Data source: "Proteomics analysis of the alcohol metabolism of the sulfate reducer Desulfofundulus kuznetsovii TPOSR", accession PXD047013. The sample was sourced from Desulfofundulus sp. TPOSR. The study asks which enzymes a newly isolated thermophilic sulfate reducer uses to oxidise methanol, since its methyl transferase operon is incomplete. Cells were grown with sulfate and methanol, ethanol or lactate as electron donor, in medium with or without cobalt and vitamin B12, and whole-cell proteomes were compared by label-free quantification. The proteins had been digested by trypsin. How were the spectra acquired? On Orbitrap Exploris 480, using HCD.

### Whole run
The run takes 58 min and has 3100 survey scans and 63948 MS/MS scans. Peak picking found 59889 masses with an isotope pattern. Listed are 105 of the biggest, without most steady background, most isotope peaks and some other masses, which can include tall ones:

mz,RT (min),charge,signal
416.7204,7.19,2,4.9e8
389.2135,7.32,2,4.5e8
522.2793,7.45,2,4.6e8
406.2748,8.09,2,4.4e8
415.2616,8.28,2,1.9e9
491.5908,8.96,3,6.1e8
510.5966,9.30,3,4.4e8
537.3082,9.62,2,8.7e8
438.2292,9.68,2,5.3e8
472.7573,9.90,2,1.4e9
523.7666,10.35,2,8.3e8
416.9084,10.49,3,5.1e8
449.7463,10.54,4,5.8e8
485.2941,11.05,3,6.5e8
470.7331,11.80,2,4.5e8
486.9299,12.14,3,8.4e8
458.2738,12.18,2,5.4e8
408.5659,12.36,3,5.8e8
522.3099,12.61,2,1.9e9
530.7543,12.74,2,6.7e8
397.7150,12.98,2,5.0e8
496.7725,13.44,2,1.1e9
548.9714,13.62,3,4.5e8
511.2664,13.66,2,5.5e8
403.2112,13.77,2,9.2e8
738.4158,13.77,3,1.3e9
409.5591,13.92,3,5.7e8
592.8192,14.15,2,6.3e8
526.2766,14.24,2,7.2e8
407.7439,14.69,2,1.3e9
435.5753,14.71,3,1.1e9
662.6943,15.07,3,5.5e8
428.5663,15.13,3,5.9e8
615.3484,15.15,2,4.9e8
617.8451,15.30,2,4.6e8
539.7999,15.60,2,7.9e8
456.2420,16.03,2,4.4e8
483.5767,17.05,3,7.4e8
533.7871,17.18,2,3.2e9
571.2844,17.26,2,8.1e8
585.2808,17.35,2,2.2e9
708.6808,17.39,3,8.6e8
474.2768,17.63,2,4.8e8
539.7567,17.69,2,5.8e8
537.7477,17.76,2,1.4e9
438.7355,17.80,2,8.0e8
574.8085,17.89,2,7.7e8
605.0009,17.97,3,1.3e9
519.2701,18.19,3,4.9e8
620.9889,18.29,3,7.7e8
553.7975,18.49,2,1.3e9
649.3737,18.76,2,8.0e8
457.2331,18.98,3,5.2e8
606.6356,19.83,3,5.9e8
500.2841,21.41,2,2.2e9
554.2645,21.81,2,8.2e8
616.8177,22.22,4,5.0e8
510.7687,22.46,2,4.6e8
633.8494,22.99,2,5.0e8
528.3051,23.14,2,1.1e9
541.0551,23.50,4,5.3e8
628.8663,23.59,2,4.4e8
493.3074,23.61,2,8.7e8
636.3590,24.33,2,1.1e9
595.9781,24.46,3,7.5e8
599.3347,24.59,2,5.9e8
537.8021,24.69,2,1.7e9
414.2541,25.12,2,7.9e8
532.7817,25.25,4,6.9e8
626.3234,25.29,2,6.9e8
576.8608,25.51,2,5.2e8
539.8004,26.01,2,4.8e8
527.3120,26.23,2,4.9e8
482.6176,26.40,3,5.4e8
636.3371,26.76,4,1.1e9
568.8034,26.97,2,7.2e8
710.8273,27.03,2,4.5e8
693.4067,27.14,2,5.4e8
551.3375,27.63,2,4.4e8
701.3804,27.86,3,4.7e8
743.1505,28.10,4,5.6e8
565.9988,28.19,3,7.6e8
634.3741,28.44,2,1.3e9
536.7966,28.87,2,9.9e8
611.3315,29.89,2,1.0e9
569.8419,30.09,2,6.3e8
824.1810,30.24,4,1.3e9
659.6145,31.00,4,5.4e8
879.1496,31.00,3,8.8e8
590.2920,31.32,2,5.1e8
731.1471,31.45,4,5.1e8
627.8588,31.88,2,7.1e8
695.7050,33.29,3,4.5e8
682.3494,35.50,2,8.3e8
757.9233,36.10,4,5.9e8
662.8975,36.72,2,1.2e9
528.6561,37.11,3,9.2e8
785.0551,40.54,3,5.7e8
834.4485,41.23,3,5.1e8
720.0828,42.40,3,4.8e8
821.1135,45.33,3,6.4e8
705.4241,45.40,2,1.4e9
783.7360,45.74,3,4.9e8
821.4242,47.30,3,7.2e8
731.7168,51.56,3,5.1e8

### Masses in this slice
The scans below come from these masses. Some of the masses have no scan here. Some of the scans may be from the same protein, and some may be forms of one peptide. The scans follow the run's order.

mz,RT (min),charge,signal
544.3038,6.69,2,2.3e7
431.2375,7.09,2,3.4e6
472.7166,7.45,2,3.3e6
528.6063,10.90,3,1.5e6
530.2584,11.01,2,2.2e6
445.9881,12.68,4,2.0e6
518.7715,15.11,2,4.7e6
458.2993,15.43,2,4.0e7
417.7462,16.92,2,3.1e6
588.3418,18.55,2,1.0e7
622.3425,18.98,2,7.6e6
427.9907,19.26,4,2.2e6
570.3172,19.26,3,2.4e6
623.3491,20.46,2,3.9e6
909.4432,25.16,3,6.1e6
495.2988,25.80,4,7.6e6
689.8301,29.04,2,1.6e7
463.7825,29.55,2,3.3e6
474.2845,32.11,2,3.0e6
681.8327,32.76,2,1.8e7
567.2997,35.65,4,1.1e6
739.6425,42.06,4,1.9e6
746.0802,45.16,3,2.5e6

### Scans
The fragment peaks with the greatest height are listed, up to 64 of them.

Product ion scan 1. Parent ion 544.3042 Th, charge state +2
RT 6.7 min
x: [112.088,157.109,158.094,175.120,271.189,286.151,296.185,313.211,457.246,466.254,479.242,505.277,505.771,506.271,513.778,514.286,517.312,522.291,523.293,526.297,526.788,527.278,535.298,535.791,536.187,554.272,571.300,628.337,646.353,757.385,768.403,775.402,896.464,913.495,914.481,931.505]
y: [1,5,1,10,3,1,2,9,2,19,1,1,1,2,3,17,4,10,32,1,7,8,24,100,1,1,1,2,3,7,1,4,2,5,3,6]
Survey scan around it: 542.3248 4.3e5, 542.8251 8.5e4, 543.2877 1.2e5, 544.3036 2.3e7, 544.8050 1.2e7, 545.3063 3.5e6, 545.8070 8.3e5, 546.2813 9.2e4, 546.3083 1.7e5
Peaks accounted for:
112.088	imm R-NH3
157.109	y1-H2O
158.094	y1-NH3
175.120	y1
286.151	b4(2+)
296.185	b2-NH3
313.211	b2
457.246	b7(2+)
466.254	y7(2+)
517.312	y4
535.298	parent-H2O(2+)
535.791	parent-NH3(2+)
554.272	b4-NH3
571.300	b4
628.337	y5-H2O
646.353	y5
757.385	y6-H2O
768.403	b6-NH3
775.402	y6
896.464	b7-NH3
913.495	b7
914.481	y7-NH3
931.505	y7
Best hit: RREETLQR
Confidence: high, 99%
From: RNA-binding protein KhpB (khpB, A0A1M6D2K9, Desulfofundulus thermosubterraneus)

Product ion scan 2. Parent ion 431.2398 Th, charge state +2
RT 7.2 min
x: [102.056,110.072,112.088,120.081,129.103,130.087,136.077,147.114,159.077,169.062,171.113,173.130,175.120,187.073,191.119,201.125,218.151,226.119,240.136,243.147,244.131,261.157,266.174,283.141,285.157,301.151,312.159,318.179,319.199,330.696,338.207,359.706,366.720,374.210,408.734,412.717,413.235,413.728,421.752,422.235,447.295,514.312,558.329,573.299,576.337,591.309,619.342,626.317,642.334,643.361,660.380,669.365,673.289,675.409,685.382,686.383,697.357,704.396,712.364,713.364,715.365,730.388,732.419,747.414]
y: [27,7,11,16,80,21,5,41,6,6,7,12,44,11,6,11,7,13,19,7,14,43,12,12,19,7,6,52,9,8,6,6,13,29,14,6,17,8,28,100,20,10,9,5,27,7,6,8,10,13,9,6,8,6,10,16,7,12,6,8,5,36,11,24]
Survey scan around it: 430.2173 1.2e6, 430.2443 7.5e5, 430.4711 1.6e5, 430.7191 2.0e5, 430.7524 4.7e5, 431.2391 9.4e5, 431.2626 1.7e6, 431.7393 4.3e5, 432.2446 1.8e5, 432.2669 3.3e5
Peaks accounted for:
102.056	a1
129.103	y1-H2O
130.087	y1-NH3
147.114	y1
159.077	a2
169.062	b2-H2O
187.073	b2
201.125	y2-NH3
218.151	y2
319.199	y3
338.207	y6(2+)
366.720	y7(2+)
422.235	parent-H2O(2+)
447.295	y4
558.329	y5-H2O
576.337	y5
626.317	b6-H2O
675.409	y6
697.357	b7-H2O
715.365	b7
Best hit: EGVEKTAK
Confidence: high, 99%
From: RNA-binding protein KhpB (khpB, A0A1M6D2K9, Desulfofundulus thermosubterraneus)

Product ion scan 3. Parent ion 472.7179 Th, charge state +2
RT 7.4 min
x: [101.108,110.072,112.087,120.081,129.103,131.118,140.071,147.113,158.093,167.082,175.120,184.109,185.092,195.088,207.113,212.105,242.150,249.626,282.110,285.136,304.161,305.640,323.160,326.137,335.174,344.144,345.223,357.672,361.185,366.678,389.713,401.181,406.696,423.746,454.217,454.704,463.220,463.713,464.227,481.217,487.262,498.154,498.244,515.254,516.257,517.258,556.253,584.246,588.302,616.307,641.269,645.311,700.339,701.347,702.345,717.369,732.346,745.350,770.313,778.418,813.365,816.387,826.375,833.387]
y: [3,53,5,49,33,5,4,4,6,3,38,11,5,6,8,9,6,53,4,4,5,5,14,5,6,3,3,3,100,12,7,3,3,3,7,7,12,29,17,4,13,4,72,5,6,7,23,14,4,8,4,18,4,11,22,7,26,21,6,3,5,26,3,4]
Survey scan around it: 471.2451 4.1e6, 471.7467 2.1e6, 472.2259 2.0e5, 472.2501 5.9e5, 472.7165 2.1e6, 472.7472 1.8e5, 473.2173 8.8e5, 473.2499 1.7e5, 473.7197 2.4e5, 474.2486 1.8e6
Peaks accounted for:
110.072	imm H
112.087	imm R-NH3
120.081	imm F
158.093	y1-NH3
175.120	y1
185.092	a2
195.088	int. HG
249.626	y4(2+)
282.110	b3-H2O
285.136	int. FH
304.161	y2
323.160	y5(2+)
357.672	y6-H2O(2+)
361.185	y3
366.678	y6(2+)
463.713	parent-H2O(2+)
481.217	y4-NH3
498.244	y4
556.253	a5
584.246	b5
641.269	b6
645.311	y5
732.346	y6
770.313	b7
833.387	y7
Best hit: (pyro)-QTSFHGER
Confidence: high, 99%
From: Molybdopterin oxidoreductase Fe4S4 domain-containing protein (SAMN02745219_03253, A0A1M6LVR9, Desulfofundulus thermosubterraneus)

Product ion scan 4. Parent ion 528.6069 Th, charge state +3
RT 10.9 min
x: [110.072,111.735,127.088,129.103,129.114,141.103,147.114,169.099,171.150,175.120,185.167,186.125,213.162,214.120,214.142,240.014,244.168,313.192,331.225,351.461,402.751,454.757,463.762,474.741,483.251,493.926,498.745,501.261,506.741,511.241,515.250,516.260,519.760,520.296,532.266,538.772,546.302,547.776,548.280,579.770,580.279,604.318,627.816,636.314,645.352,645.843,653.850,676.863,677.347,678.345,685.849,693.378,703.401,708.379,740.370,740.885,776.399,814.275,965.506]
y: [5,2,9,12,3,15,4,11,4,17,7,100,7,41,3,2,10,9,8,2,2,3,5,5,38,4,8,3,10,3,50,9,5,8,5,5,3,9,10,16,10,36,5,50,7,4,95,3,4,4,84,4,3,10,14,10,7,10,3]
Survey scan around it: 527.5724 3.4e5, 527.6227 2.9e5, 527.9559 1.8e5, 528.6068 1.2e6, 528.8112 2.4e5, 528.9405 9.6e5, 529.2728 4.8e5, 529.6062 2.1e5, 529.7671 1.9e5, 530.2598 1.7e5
Peaks accounted for:
110.072	imm H
129.114	imm R
175.120	y1
185.167	int. VL-CO
186.125	a2
213.162	int. VL
214.120	b2
313.192	b3
331.225	y2
483.251	y8-CH4SO(2+)
506.741	y8-NH3(2+)
515.250	y8(2+)
547.776	y9-CH4SO(2+)
548.280	y9-CH4SO(2+) iso1
579.770	y9(2+)
604.318	y10-CH4SO(2+)
636.314	y10(2+)
653.850	y11-CH4SO(2+)
685.849	y11(2+)
Best hit: NVVLEPM(ox)TSHERR
Confidence: high, 98%
From: RNA-binding protein KhpB (khpB, A0A1M6D2K9, Desulfofundulus thermosubterraneus)

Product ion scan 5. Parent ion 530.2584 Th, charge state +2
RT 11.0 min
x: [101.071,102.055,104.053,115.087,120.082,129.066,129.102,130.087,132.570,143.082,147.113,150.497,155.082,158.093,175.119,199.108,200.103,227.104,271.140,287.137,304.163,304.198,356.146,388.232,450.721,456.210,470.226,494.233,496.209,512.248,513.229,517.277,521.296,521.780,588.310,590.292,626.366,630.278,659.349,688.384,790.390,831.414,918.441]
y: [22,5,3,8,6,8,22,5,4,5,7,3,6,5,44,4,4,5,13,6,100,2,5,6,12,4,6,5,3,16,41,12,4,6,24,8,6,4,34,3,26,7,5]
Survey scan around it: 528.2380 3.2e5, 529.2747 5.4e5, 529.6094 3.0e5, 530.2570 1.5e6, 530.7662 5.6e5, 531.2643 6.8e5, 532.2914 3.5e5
Peaks accounted for: no ion series assigned
Best hit: no confident match

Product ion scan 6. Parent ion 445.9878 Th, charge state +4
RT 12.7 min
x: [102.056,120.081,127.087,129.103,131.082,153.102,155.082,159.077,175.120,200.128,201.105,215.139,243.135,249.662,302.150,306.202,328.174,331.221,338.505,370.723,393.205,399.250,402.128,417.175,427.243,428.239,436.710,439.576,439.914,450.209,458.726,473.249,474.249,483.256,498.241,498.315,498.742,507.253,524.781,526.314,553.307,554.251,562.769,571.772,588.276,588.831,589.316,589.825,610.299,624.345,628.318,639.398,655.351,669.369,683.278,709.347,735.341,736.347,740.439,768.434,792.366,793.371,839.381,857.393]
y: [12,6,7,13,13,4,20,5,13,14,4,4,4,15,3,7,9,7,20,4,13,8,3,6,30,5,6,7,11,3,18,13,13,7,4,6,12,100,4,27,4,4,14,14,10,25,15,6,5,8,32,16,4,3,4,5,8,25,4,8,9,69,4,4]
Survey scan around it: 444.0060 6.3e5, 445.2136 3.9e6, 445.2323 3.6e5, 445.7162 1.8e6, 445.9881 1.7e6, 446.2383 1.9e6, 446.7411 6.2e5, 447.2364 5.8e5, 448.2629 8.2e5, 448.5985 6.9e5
Peaks accounted for:
102.056	imm E
175.120	y1
215.139	int. LE-CO
243.135	int. LE
328.174	b3
331.221	y2
338.505	y8(3+)
393.205	y6(2+)
399.250	a4
427.243	b4
450.209	y7-NH3(2+)
458.726	y7(2+)
498.241	y8-H2O(2+)
498.315	a5
498.742	y8-NH3(2+)
507.253	y8(2+)
526.314	b5
562.769	y9-H2O(2+)
571.772	y9(2+)
628.318	y10(2+)
639.398	b6
768.434	b7
Best hit: GRNVVLEPMTSHERR
Confidence: high, 99%
From: RNA-binding protein KhpB (khpB, A0A1M6D2K9, Desulfofundulus thermosubterraneus)

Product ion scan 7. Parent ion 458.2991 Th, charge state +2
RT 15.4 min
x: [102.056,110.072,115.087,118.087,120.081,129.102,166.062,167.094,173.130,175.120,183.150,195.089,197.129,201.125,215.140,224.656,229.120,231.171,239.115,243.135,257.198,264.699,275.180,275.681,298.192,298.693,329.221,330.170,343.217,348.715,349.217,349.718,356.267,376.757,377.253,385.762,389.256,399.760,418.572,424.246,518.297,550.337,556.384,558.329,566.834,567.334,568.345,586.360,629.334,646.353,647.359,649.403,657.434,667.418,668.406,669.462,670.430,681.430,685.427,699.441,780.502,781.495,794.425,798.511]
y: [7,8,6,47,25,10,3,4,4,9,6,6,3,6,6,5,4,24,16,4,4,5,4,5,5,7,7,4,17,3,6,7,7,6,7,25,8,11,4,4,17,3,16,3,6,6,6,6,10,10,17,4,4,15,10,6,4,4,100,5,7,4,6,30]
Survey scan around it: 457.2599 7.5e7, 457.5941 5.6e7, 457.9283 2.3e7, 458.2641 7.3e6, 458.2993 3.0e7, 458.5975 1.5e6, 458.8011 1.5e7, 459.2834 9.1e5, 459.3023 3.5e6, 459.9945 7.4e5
Peaks accounted for:
102.056	imm E
118.087	y1
173.130	int. VT-CO
201.125	int. VT
215.140	int. EI-CO
229.120	int. VE
231.171	y2
243.135	int. EI
257.198	b2
329.221	int. KVT
343.217	b6(2+)
356.267	b3
399.760	b7(2+)
556.384	b5
657.434	a6
667.418	b6-H2O
668.406	b6-NH3
685.427	b6
780.502	b7-H2O
798.511	b7
Best hit: KKVTVEIV
Confidence: fairly high, 95%
From: RNA-binding protein KhpA (khpA, A0A1M6KUH4, Desulfofundulus thermosubterraneus)

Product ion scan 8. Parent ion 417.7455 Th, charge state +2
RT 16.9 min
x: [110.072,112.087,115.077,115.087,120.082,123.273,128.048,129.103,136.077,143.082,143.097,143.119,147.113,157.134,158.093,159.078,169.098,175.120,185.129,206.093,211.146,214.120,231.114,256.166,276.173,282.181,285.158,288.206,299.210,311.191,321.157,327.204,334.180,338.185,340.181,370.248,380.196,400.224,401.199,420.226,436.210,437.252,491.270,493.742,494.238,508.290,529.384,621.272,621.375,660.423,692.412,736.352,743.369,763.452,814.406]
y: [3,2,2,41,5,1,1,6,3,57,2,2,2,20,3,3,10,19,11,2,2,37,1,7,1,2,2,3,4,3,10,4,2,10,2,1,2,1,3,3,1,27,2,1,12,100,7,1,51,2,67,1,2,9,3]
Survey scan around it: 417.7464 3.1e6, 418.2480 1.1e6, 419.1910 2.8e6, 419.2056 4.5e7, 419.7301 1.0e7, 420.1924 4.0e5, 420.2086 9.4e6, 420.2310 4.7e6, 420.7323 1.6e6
Peaks accounted for:
112.087	imm R-NH3
115.087	a2
136.077	imm Y
143.082	b2
157.134	int. AL-CO
158.093	y1-NH3
175.120	y1
185.129	int. AL
214.120	b3
256.166	int. AAL
299.210	a4
311.191	y5(2+)
321.157	y2-NH3
327.204	b4
334.180	int. AVY
338.185	y2
420.226	y3-NH3
437.252	y3
508.290	y4
621.375	y5
692.412	y6
763.452	y7
Best hit: AAALAVYR
Confidence: high, 99%
From: UvrABC system protein C (uvrC, A0A1M6C3B0, Desulfofundulus thermosubterraneus)

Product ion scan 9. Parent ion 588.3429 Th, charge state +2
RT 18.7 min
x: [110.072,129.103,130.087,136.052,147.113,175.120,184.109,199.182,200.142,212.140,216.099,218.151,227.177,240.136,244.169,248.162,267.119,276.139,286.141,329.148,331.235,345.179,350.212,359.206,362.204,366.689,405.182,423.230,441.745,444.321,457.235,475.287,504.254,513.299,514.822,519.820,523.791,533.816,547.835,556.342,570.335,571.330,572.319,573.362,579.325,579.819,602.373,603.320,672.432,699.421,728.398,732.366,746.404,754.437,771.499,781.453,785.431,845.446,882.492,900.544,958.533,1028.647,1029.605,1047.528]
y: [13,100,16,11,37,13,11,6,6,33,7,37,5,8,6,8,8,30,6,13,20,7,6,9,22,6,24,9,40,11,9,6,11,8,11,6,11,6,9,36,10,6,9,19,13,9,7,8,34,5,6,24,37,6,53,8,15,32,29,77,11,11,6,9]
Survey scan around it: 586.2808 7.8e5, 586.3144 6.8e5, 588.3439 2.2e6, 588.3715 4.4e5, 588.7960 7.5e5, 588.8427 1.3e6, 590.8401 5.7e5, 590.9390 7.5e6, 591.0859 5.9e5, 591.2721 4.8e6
Peaks accounted for: no ion series assigned
Best hit: no confident match

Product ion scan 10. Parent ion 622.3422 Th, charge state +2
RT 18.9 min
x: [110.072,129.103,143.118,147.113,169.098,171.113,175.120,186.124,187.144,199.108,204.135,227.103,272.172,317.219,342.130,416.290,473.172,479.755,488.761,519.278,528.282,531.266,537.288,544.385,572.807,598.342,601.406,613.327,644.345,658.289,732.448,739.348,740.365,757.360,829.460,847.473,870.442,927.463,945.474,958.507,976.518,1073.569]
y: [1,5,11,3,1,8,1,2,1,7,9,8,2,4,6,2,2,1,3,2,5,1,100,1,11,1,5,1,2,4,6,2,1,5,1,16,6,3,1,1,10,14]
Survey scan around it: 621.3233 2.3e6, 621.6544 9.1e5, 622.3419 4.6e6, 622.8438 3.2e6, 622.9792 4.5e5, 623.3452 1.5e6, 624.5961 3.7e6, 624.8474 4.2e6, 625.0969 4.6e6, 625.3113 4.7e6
Peaks accounted for:
129.103	y1-H2O
143.118	a2
147.113	y1
169.098	int. AP
171.113	b2
186.124	y2-H2O
199.108	int. PE-CO
204.135	y2
227.103	int. PE
317.219	y3
342.130	int. PED
416.290	y4
473.172	int. PEDM
479.755	y9-H2O(2+)
488.761	y9(2+)
528.282	y10-H2O(2+)
537.288	y10(2+)
544.385	y5
572.807	y11(2+)
601.406	y6
658.289	int. PEDMGK
732.448	y7
829.460	y8-H2O
847.473	y8
927.463	b9
958.507	y9-H2O
976.518	y9
1073.569	y10
Best hit: VAPEDMGKVIGK
Confidence: high, 99%
From: RNA-binding protein KhpA (khpA, A0A1M6KUH4, Desulfofundulus thermosubterraneus)

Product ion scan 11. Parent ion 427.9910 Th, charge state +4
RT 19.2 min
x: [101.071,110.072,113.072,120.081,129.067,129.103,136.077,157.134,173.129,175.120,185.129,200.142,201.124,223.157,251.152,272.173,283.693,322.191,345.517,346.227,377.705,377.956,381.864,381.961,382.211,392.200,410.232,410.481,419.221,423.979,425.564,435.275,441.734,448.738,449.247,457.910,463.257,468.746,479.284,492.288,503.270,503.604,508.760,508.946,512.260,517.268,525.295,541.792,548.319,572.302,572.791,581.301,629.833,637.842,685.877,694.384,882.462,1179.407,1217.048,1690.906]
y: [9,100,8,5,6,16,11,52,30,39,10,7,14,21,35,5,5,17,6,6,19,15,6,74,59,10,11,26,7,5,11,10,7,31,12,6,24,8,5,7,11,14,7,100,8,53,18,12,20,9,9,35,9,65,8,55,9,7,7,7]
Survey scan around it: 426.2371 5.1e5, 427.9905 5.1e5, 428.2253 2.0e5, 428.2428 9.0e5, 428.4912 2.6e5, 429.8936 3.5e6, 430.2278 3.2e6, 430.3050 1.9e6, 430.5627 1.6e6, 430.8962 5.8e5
Peaks accounted for:
101.071	imm Q
110.072	imm H
157.134	a2
175.120	y1
185.129	b2
223.157	int. LH-CO
251.152	int. LH
322.191	b3
381.961	y12(4+)
382.211	y12(4+) iso1
392.200	y6(2+)
410.232	y13(4+)
425.564	y10(3+)
435.275	b4
448.738	y7(2+)
463.257	y11(3+)
508.760	y8-NH3(2+)
508.946	y12(3+)
512.260	y4
517.268	y8(2+)
572.791	y9-NH3(2+)
581.301	y9(2+)
637.842	y10(2+)
685.877	y11-NH3(2+)
694.384	y11(2+)
Best hit: ALHLLQHLRDEAHR
Confidence: high, 99%
From: UvrABC system protein C (uvrC, A0A1M6C3B0, Desulfofundulus thermosubterraneus)

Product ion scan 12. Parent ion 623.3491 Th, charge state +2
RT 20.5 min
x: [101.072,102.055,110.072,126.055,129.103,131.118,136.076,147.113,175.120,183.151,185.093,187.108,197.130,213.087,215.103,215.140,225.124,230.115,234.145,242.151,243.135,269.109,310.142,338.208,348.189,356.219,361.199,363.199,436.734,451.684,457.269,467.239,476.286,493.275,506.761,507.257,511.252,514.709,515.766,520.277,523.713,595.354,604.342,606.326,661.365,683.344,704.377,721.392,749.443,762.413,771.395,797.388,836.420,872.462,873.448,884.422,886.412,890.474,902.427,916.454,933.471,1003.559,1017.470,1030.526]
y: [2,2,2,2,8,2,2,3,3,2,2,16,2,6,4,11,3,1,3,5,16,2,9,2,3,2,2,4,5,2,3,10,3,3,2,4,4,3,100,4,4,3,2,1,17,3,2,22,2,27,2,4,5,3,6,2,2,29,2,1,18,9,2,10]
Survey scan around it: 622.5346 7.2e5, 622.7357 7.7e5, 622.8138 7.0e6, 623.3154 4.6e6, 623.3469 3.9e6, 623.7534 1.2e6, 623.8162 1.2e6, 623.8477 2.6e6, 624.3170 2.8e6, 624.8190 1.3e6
Peaks accounted for:
101.072	imm Q
102.055	a1
175.120	y1
215.140	a2
225.124	b2-H2O
243.135	b2
338.208	b3-H2O
356.219	b3
363.199	y3
436.734	y8-H2O(2+)
476.286	y4
493.275	y9-H2O(2+)
604.342	y5
661.365	y6
762.413	y7
872.462	y8-H2O
873.448	y8-NH3
890.474	y8
1003.559	y9
Best hit: ELIQTGQLSTR
Confidence: high, 99%
From: UvrABC system protein C (uvrC, A0A1M6C3B0, Desulfofundulus thermosubterraneus)
Probably mixed in: DVPPDPIYNSK (2+), giving y1 147.113, b2 215.103, y2 234.145, y3 348.189, y4 511.252, y6 721.392, y7 836.420, y8 933.471, y9 1030.526

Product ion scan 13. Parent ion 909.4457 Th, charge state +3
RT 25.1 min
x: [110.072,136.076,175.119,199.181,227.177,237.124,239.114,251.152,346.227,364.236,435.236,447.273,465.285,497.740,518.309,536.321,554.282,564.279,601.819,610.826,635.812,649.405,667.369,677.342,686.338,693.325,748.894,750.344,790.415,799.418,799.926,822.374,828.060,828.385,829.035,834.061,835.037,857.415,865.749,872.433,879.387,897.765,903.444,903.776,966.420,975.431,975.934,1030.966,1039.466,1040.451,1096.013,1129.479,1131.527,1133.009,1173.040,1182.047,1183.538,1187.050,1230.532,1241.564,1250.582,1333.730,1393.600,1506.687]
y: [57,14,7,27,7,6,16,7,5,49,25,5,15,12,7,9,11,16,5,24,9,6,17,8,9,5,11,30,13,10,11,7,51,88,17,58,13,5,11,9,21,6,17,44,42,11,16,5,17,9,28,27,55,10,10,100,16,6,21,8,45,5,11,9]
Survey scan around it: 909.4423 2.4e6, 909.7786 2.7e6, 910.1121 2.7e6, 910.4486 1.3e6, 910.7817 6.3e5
Peaks accounted for: no ion series assigned
Best hit: no reliable match

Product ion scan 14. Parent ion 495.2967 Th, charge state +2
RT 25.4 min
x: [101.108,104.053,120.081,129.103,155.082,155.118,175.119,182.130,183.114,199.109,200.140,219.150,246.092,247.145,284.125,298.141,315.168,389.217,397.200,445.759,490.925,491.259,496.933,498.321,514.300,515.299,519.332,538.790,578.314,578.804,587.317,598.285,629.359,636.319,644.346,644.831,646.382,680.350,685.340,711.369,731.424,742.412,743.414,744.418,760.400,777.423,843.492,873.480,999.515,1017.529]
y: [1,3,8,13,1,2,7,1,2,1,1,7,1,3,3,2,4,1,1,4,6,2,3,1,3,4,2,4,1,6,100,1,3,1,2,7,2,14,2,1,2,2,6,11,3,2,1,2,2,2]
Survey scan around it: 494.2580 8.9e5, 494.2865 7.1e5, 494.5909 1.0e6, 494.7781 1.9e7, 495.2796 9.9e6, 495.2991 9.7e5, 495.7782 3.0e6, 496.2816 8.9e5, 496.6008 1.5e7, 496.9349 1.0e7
Peaks accounted for: no ion series assigned
Best hit: unassigned

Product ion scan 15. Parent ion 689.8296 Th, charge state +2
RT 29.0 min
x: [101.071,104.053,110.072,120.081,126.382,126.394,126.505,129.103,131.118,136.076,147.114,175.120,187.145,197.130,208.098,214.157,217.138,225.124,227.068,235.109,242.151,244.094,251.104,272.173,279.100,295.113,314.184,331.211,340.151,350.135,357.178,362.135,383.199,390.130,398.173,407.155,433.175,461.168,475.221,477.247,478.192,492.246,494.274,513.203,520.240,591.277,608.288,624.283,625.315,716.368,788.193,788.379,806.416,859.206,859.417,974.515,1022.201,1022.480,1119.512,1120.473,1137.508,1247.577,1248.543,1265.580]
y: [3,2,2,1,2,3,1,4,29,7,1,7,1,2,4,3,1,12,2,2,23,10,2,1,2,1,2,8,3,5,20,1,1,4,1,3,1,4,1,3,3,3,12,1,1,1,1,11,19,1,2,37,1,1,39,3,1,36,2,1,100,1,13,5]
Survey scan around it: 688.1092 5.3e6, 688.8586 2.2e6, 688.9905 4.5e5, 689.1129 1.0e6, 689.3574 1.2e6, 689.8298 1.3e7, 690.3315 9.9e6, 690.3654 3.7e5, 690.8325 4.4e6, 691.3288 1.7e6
Peaks accounted for:
101.071	imm Q
104.053	imm M
120.081	imm F
136.076	imm Y
175.120	y1
214.157	a2
225.124	b2-NH3
235.109	int. YA
242.151	b2
244.094	int. QD
251.104	int. DY-CO
279.100	int. DY
295.113	int. FM(ox)
314.184	y3-NH3
331.211	y3
340.151	b3-NH3
350.135	int. DYA
357.178	b3
407.155	int. QDY
477.247	y4-NH3
478.192	int. QDYA
492.246	a4
494.274	y4
520.240	b4
591.277	b5
624.283	y5-NH3
788.379	y6
859.417	y7
1022.480	y8
1120.473	y9-NH3
1137.508	y9
1248.543	y10-NH3
Best hit: LQDYAFM(ox)YGVR
Confidence: high, 99%
From: Molybdopterin oxidoreductase Fe4S4 domain-containing protein (SAMN02745219_03253, A0A1M6LVR9, Desulfofundulus thermosubterraneus)

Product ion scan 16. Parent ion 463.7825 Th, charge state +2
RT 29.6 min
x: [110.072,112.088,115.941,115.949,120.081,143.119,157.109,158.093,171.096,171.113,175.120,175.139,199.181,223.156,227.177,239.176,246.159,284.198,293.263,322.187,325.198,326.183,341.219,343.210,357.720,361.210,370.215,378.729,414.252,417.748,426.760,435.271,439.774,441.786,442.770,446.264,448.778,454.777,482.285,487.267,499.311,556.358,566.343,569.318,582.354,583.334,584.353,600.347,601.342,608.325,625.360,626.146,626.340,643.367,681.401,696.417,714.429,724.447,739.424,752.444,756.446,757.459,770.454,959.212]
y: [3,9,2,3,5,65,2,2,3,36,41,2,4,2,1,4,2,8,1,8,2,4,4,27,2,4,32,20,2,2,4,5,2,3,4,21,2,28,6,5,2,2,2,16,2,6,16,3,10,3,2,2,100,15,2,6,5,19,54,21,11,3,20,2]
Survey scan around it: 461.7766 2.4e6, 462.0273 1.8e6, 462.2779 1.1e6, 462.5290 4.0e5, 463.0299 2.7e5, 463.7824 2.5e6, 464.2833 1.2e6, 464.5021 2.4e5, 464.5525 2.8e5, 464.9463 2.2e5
Peaks accounted for:
112.088	imm R-NH3
143.119	a2
157.109	y1-H2O
158.093	y1-NH3
171.113	b2
175.120	y1
199.181	int. LL-CO
227.177	int. LL
246.159	y2
284.198	b3
322.187	y6(2+)
325.198	y3-H2O
326.183	y3-NH3
341.219	b4
343.210	y3
370.215	y7-NH3(2+)
378.729	y7(2+)
426.760	y8-NH3(2+)
435.271	y8(2+)
454.777	parent-H2O(2+)
482.285	y4-NH3
499.311	y4
556.358	a6
566.343	b6-H2O
569.318	y5-NH3
584.353	b6
625.360	y6-H2O
626.340	y6-NH3
643.367	y6
681.401	b7
724.447	a8
739.424	y7-NH3
752.444	b8
756.446	y7
Best hit: GLLGSRPAR
Confidence: high, 99%
From: RNA-binding protein KhpB (khpB, A0A1M6D2K9, Desulfofundulus thermosubterraneus)

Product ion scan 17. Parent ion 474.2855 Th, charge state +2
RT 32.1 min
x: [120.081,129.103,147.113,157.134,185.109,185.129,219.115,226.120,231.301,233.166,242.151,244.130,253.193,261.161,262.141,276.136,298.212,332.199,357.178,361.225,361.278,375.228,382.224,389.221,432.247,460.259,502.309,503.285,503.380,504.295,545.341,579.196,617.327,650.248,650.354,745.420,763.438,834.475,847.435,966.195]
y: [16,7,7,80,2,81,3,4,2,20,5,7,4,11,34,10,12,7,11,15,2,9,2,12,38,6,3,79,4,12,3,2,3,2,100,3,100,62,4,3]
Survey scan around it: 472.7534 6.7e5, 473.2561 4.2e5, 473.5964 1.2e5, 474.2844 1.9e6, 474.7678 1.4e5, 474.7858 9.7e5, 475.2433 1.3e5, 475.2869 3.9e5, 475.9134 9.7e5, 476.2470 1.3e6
Peaks accounted for:
120.081	imm F
129.103	y1-H2O
147.113	y1
157.134	a2
185.129	b2
219.115	int. FA
233.166	int. LF-CO
242.151	int. AGI
244.130	y2-H2O
261.161	int. LF
262.141	y2
276.136	int. FAG
298.212	b3
332.199	int. ALF
357.178	int. AGID
375.228	y3
382.224	y7(2+)
389.221	int. LFAG
432.247	y4
503.285	y5
650.354	y6
745.420	y7-H2O
763.438	y7
834.475	y8
Best hit: LALFAGIDK
Confidence: high, 99%
From: 3-hydroxyacyl-[acyl-carrier-protein] dehydratase FabZ (fabZ, A0A1M6I1C4, Desulfofundulus thermosubterraneus)

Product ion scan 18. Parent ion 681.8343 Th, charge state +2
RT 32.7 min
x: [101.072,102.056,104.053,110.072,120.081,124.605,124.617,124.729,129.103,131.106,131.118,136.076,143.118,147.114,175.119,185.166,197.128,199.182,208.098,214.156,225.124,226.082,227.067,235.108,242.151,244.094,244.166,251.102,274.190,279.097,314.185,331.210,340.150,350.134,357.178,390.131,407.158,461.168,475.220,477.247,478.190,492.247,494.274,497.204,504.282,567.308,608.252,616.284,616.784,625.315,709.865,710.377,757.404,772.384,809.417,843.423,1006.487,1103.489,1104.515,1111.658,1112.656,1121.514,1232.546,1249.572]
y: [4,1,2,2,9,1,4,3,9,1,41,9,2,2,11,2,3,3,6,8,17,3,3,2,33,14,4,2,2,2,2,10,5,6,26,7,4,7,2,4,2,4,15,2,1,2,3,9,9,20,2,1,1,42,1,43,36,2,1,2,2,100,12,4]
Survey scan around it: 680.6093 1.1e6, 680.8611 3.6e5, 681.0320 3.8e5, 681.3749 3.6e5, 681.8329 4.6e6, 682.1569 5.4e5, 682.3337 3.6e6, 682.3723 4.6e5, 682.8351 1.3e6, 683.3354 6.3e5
Compared with scan 15, the neutral mass is about 15.99 Da lighter. Recurring here: scan 15's b2, b3, y1, y3 and y4. Moved by the same mass: scan 15's y6 to 772.384, y7 to 843.423, y8 to 1006.487, y9 to 1121.514.
Peaks accounted for:
101.072	imm Q
104.053	imm M
120.081	imm F
136.076	imm Y
175.119	y1
214.156	a2
225.124	b2-NH3
235.108	int. YA
242.151	b2
244.094	int. QD
251.102	int. DY-CO
274.190	y2
279.097	int. DY
314.185	y3-NH3
331.210	y3
340.150	b3-NH3
350.134	int. DYA
357.178	b3
407.158	int. QDY
477.247	y4-NH3
494.274	y4
497.204	int. DYAF
616.284	y10-H2O(2+)
616.784	y10-H2O(2+) iso1
625.315	y5
772.384	y6
843.423	y7
1006.487	y8
1121.514	y9
1232.546	y10-NH3
1249.572	y10
Best hit: LQDYAFMYGVR
Confidence: high, 99%
From: Molybdopterin oxidoreductase Fe4S4 domain-containing protein (SAMN02745219_03253, A0A1M6LVR9, Desulfofundulus thermosubterraneus)

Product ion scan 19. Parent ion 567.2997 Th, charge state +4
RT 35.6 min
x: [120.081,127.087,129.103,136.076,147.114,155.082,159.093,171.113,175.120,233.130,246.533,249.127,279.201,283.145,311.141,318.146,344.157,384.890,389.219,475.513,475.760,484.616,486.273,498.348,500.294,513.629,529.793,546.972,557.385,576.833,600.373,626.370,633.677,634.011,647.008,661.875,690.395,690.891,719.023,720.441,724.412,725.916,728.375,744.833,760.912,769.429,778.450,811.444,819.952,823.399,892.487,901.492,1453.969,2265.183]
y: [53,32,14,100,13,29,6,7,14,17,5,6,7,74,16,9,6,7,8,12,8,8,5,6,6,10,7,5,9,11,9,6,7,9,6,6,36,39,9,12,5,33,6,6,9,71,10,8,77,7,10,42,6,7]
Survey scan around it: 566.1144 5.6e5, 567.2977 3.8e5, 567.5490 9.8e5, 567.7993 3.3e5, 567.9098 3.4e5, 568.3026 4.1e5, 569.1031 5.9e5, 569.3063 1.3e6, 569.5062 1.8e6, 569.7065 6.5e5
Peaks accounted for:
120.081	imm F
127.087	int. GP-CO
136.076	imm Y
155.082	int. GP
171.113	int. AV
175.120	y1
279.201	y4(2+)
283.145	a2
311.141	b2
318.146	int. GPY
384.890	y9(3+)
475.513	y17(4+)
475.760	y17(4+) iso1
546.972	y15(3+)
557.385	y4
576.833	y9(2+)
626.370	y10(2+)
633.677	y17(3+)
634.011	y17(3+) iso1
661.875	y11(2+)
690.395	y12(2+)
690.891	y12(2+) iso1
725.916	y13(2+)
760.912	y14-NH3(2+)
769.429	y14(2+)
811.444	y15-NH3(2+)
819.952	y15(2+)
892.487	y16-H2O(2+)
901.492	y16(2+)
Best hit: YFGPYTSAGAVHETLDLLRR
Confidence: high, 99%
From: UvrABC system protein C (uvrC, A0A1M6C3B0, Desulfofundulus thermosubterraneus)

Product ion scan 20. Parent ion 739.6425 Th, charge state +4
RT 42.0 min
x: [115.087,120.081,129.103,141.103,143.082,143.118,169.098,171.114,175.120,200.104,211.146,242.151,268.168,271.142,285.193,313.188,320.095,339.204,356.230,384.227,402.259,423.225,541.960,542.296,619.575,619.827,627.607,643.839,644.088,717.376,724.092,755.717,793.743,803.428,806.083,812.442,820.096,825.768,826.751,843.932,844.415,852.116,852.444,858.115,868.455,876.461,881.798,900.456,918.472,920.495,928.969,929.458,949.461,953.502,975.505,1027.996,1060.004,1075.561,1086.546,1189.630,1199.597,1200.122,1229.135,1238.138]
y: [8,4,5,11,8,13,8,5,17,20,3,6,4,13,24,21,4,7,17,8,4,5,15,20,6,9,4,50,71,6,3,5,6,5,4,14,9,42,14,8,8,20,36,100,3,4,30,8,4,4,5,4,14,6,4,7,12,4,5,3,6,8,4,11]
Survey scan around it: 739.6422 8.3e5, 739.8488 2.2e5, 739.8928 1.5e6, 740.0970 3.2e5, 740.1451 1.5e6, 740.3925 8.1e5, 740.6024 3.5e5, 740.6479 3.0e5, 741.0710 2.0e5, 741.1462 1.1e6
Peaks accounted for:
115.087	a2
120.081	imm F
141.103	int. AP-CO
143.082	b2
143.118	int. GI-CO
169.098	int. AP
171.114	int. GI
175.120	y1
200.104	b3
211.146	int. PL
242.151	int. AGI
285.193	a4
313.188	b4
339.204	int. GIAP
356.230	a5
384.227	b5
402.259	y3
423.225	int. PPLD
541.960	y13(3+)
542.296	y13(3+) iso1
717.376	y18(3+)
755.717	y19(3+)
803.428	y13-H2O(2+)
812.442	y13(2+)
825.768	y21(3+)
858.115	y22(3+)
881.798	y23(3+)
918.472	y15(2+)
975.505	y16(2+)
1075.561	y18(2+)
1189.630	y20(2+)
1229.135	y21-H2O(2+)
1238.138	y21(2+)
Best hit: AAGIAPPLDTVNPDFRDISFLVEDARR
Confidence: high, 99%
From: Citrate lyase subunit beta / citryl-CoA lyase (SAMN02745219_00139, A0A1M6AGQ1, Desulfofundulus thermosubterraneus)

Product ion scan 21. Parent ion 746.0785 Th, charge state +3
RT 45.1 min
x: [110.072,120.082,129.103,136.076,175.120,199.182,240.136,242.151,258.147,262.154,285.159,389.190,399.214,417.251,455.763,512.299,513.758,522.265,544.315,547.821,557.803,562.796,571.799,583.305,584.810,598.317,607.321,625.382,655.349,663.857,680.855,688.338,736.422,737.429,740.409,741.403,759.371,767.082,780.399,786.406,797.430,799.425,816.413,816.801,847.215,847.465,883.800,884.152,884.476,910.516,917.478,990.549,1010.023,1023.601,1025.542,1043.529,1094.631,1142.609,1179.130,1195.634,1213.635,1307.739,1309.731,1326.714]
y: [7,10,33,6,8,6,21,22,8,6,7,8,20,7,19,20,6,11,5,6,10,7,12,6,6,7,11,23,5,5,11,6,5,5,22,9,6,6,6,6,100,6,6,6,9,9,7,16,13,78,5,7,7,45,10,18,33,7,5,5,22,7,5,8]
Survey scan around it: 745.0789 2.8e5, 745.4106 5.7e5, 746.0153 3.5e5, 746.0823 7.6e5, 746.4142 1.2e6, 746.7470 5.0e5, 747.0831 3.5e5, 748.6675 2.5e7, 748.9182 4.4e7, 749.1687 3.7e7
Peaks accounted for:
110.072	imm H
175.120	y1
240.136	b2-H2O
242.151	int. QL
258.147	b2
262.154	y2
285.159	int. GLN
389.190	b3
399.214	y3
455.763	y8(2+)
512.299	y4
547.821	y10(2+)
562.796	b11-NH3(2+)
598.317	b12-NH3(2+)
625.382	y5
740.409	y6
780.399	y7-NH3
797.430	y7
910.516	y8
1023.601	y9
1094.631	y10
1195.634	b12-NH3
1307.739	y12
Best hit: EKMGQLAGLNVAIIGDILHSR as its M+1 isotope
Confidence: fairly high, 90%
From: Aspartate carbamoyltransferase (pyrB, A0A1M6BSZ0, Desulfofundulus thermosubterraneus)

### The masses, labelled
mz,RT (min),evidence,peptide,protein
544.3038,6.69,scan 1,RREETLQR,khpB
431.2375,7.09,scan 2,EGVEKTAK,khpB
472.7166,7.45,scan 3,(pyro)-QTSFHGER,Molybdopterin oxidoreductase Fe4S4 domain-containing protein (A0A1M6LVR9)
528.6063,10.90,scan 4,NVVLEPM(ox)TSHERR,khpB
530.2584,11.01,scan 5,unknown,-
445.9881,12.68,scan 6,GRNVVLEPMTSHERR,khpB
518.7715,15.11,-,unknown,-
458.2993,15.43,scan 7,KKVTVEIV,khpA
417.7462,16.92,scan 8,AAALAVYR,uvrC
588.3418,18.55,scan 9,unknown,-
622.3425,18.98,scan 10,VAPEDMGKVIGK,khpA
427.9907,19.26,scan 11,ALHLLQHLRDEAHR,uvrC
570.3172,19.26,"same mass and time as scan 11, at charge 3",ALHLLQHLRDEAHR,uvrC
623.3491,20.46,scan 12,ELIQTGQLSTR,uvrC
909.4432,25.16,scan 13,unknown,-
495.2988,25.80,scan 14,unknown,-
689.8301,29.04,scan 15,LQDYAFM(ox)YGVR,Molybdopterin oxidoreductase Fe4S4 domain-containing protein (A0A1M6LVR9)
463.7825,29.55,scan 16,GLLGSRPAR,khpB
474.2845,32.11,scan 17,LALFAGIDK,fabZ
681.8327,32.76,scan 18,LQDYAFMYGVR,Molybdopterin oxidoreductase Fe4S4 domain-containing protein (A0A1M6LVR9)
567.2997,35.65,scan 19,YFGPYTSAGAVHETLDLLRR,uvrC
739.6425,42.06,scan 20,AAGIAPPLDTVNPDFRDISFLVEDARR,Citrate lyase subunit beta / citryl-CoA lyase (A0A1M6AGQ1)
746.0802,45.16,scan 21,EKMGQLAGLNVAIIGDILHSR as its M+1 isotope,pyrB

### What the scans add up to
- Scans 1, 2, 4, 6 and 16: 5 peptides of RNA-binding protein KhpB (khpB, A0A1M6D2K9, Desulfofundulus thermosubterraneus). These scans cover residues 2-9, 43-51, 141-148 and 161-175 of its 206 residues.
- Scans 3, 15 and 18: 2 peptides of Molybdopterin oxidoreductase Fe4S4 domain-containing protein (SAMN02745219_03253, A0A1M6LVR9, Desulfofundulus thermosubterraneus). These scans cover residues 111-129 of its 311 residues.
- Scans 7 and 10: 2 peptides of RNA-binding protein KhpA (khpA, A0A1M6KUH4, Desulfofundulus thermosubterraneus). These scans cover residues 36-47 and 68-75 of its 75 residues.
- Scans 8, 11, 12 and 19: 4 peptides of UvrABC system protein C (uvrC, A0A1M6C3B0, Desulfofundulus thermosubterraneus). These scans cover residues 126-145, 461-471, 535-548 and 608-615 of its 619 residues.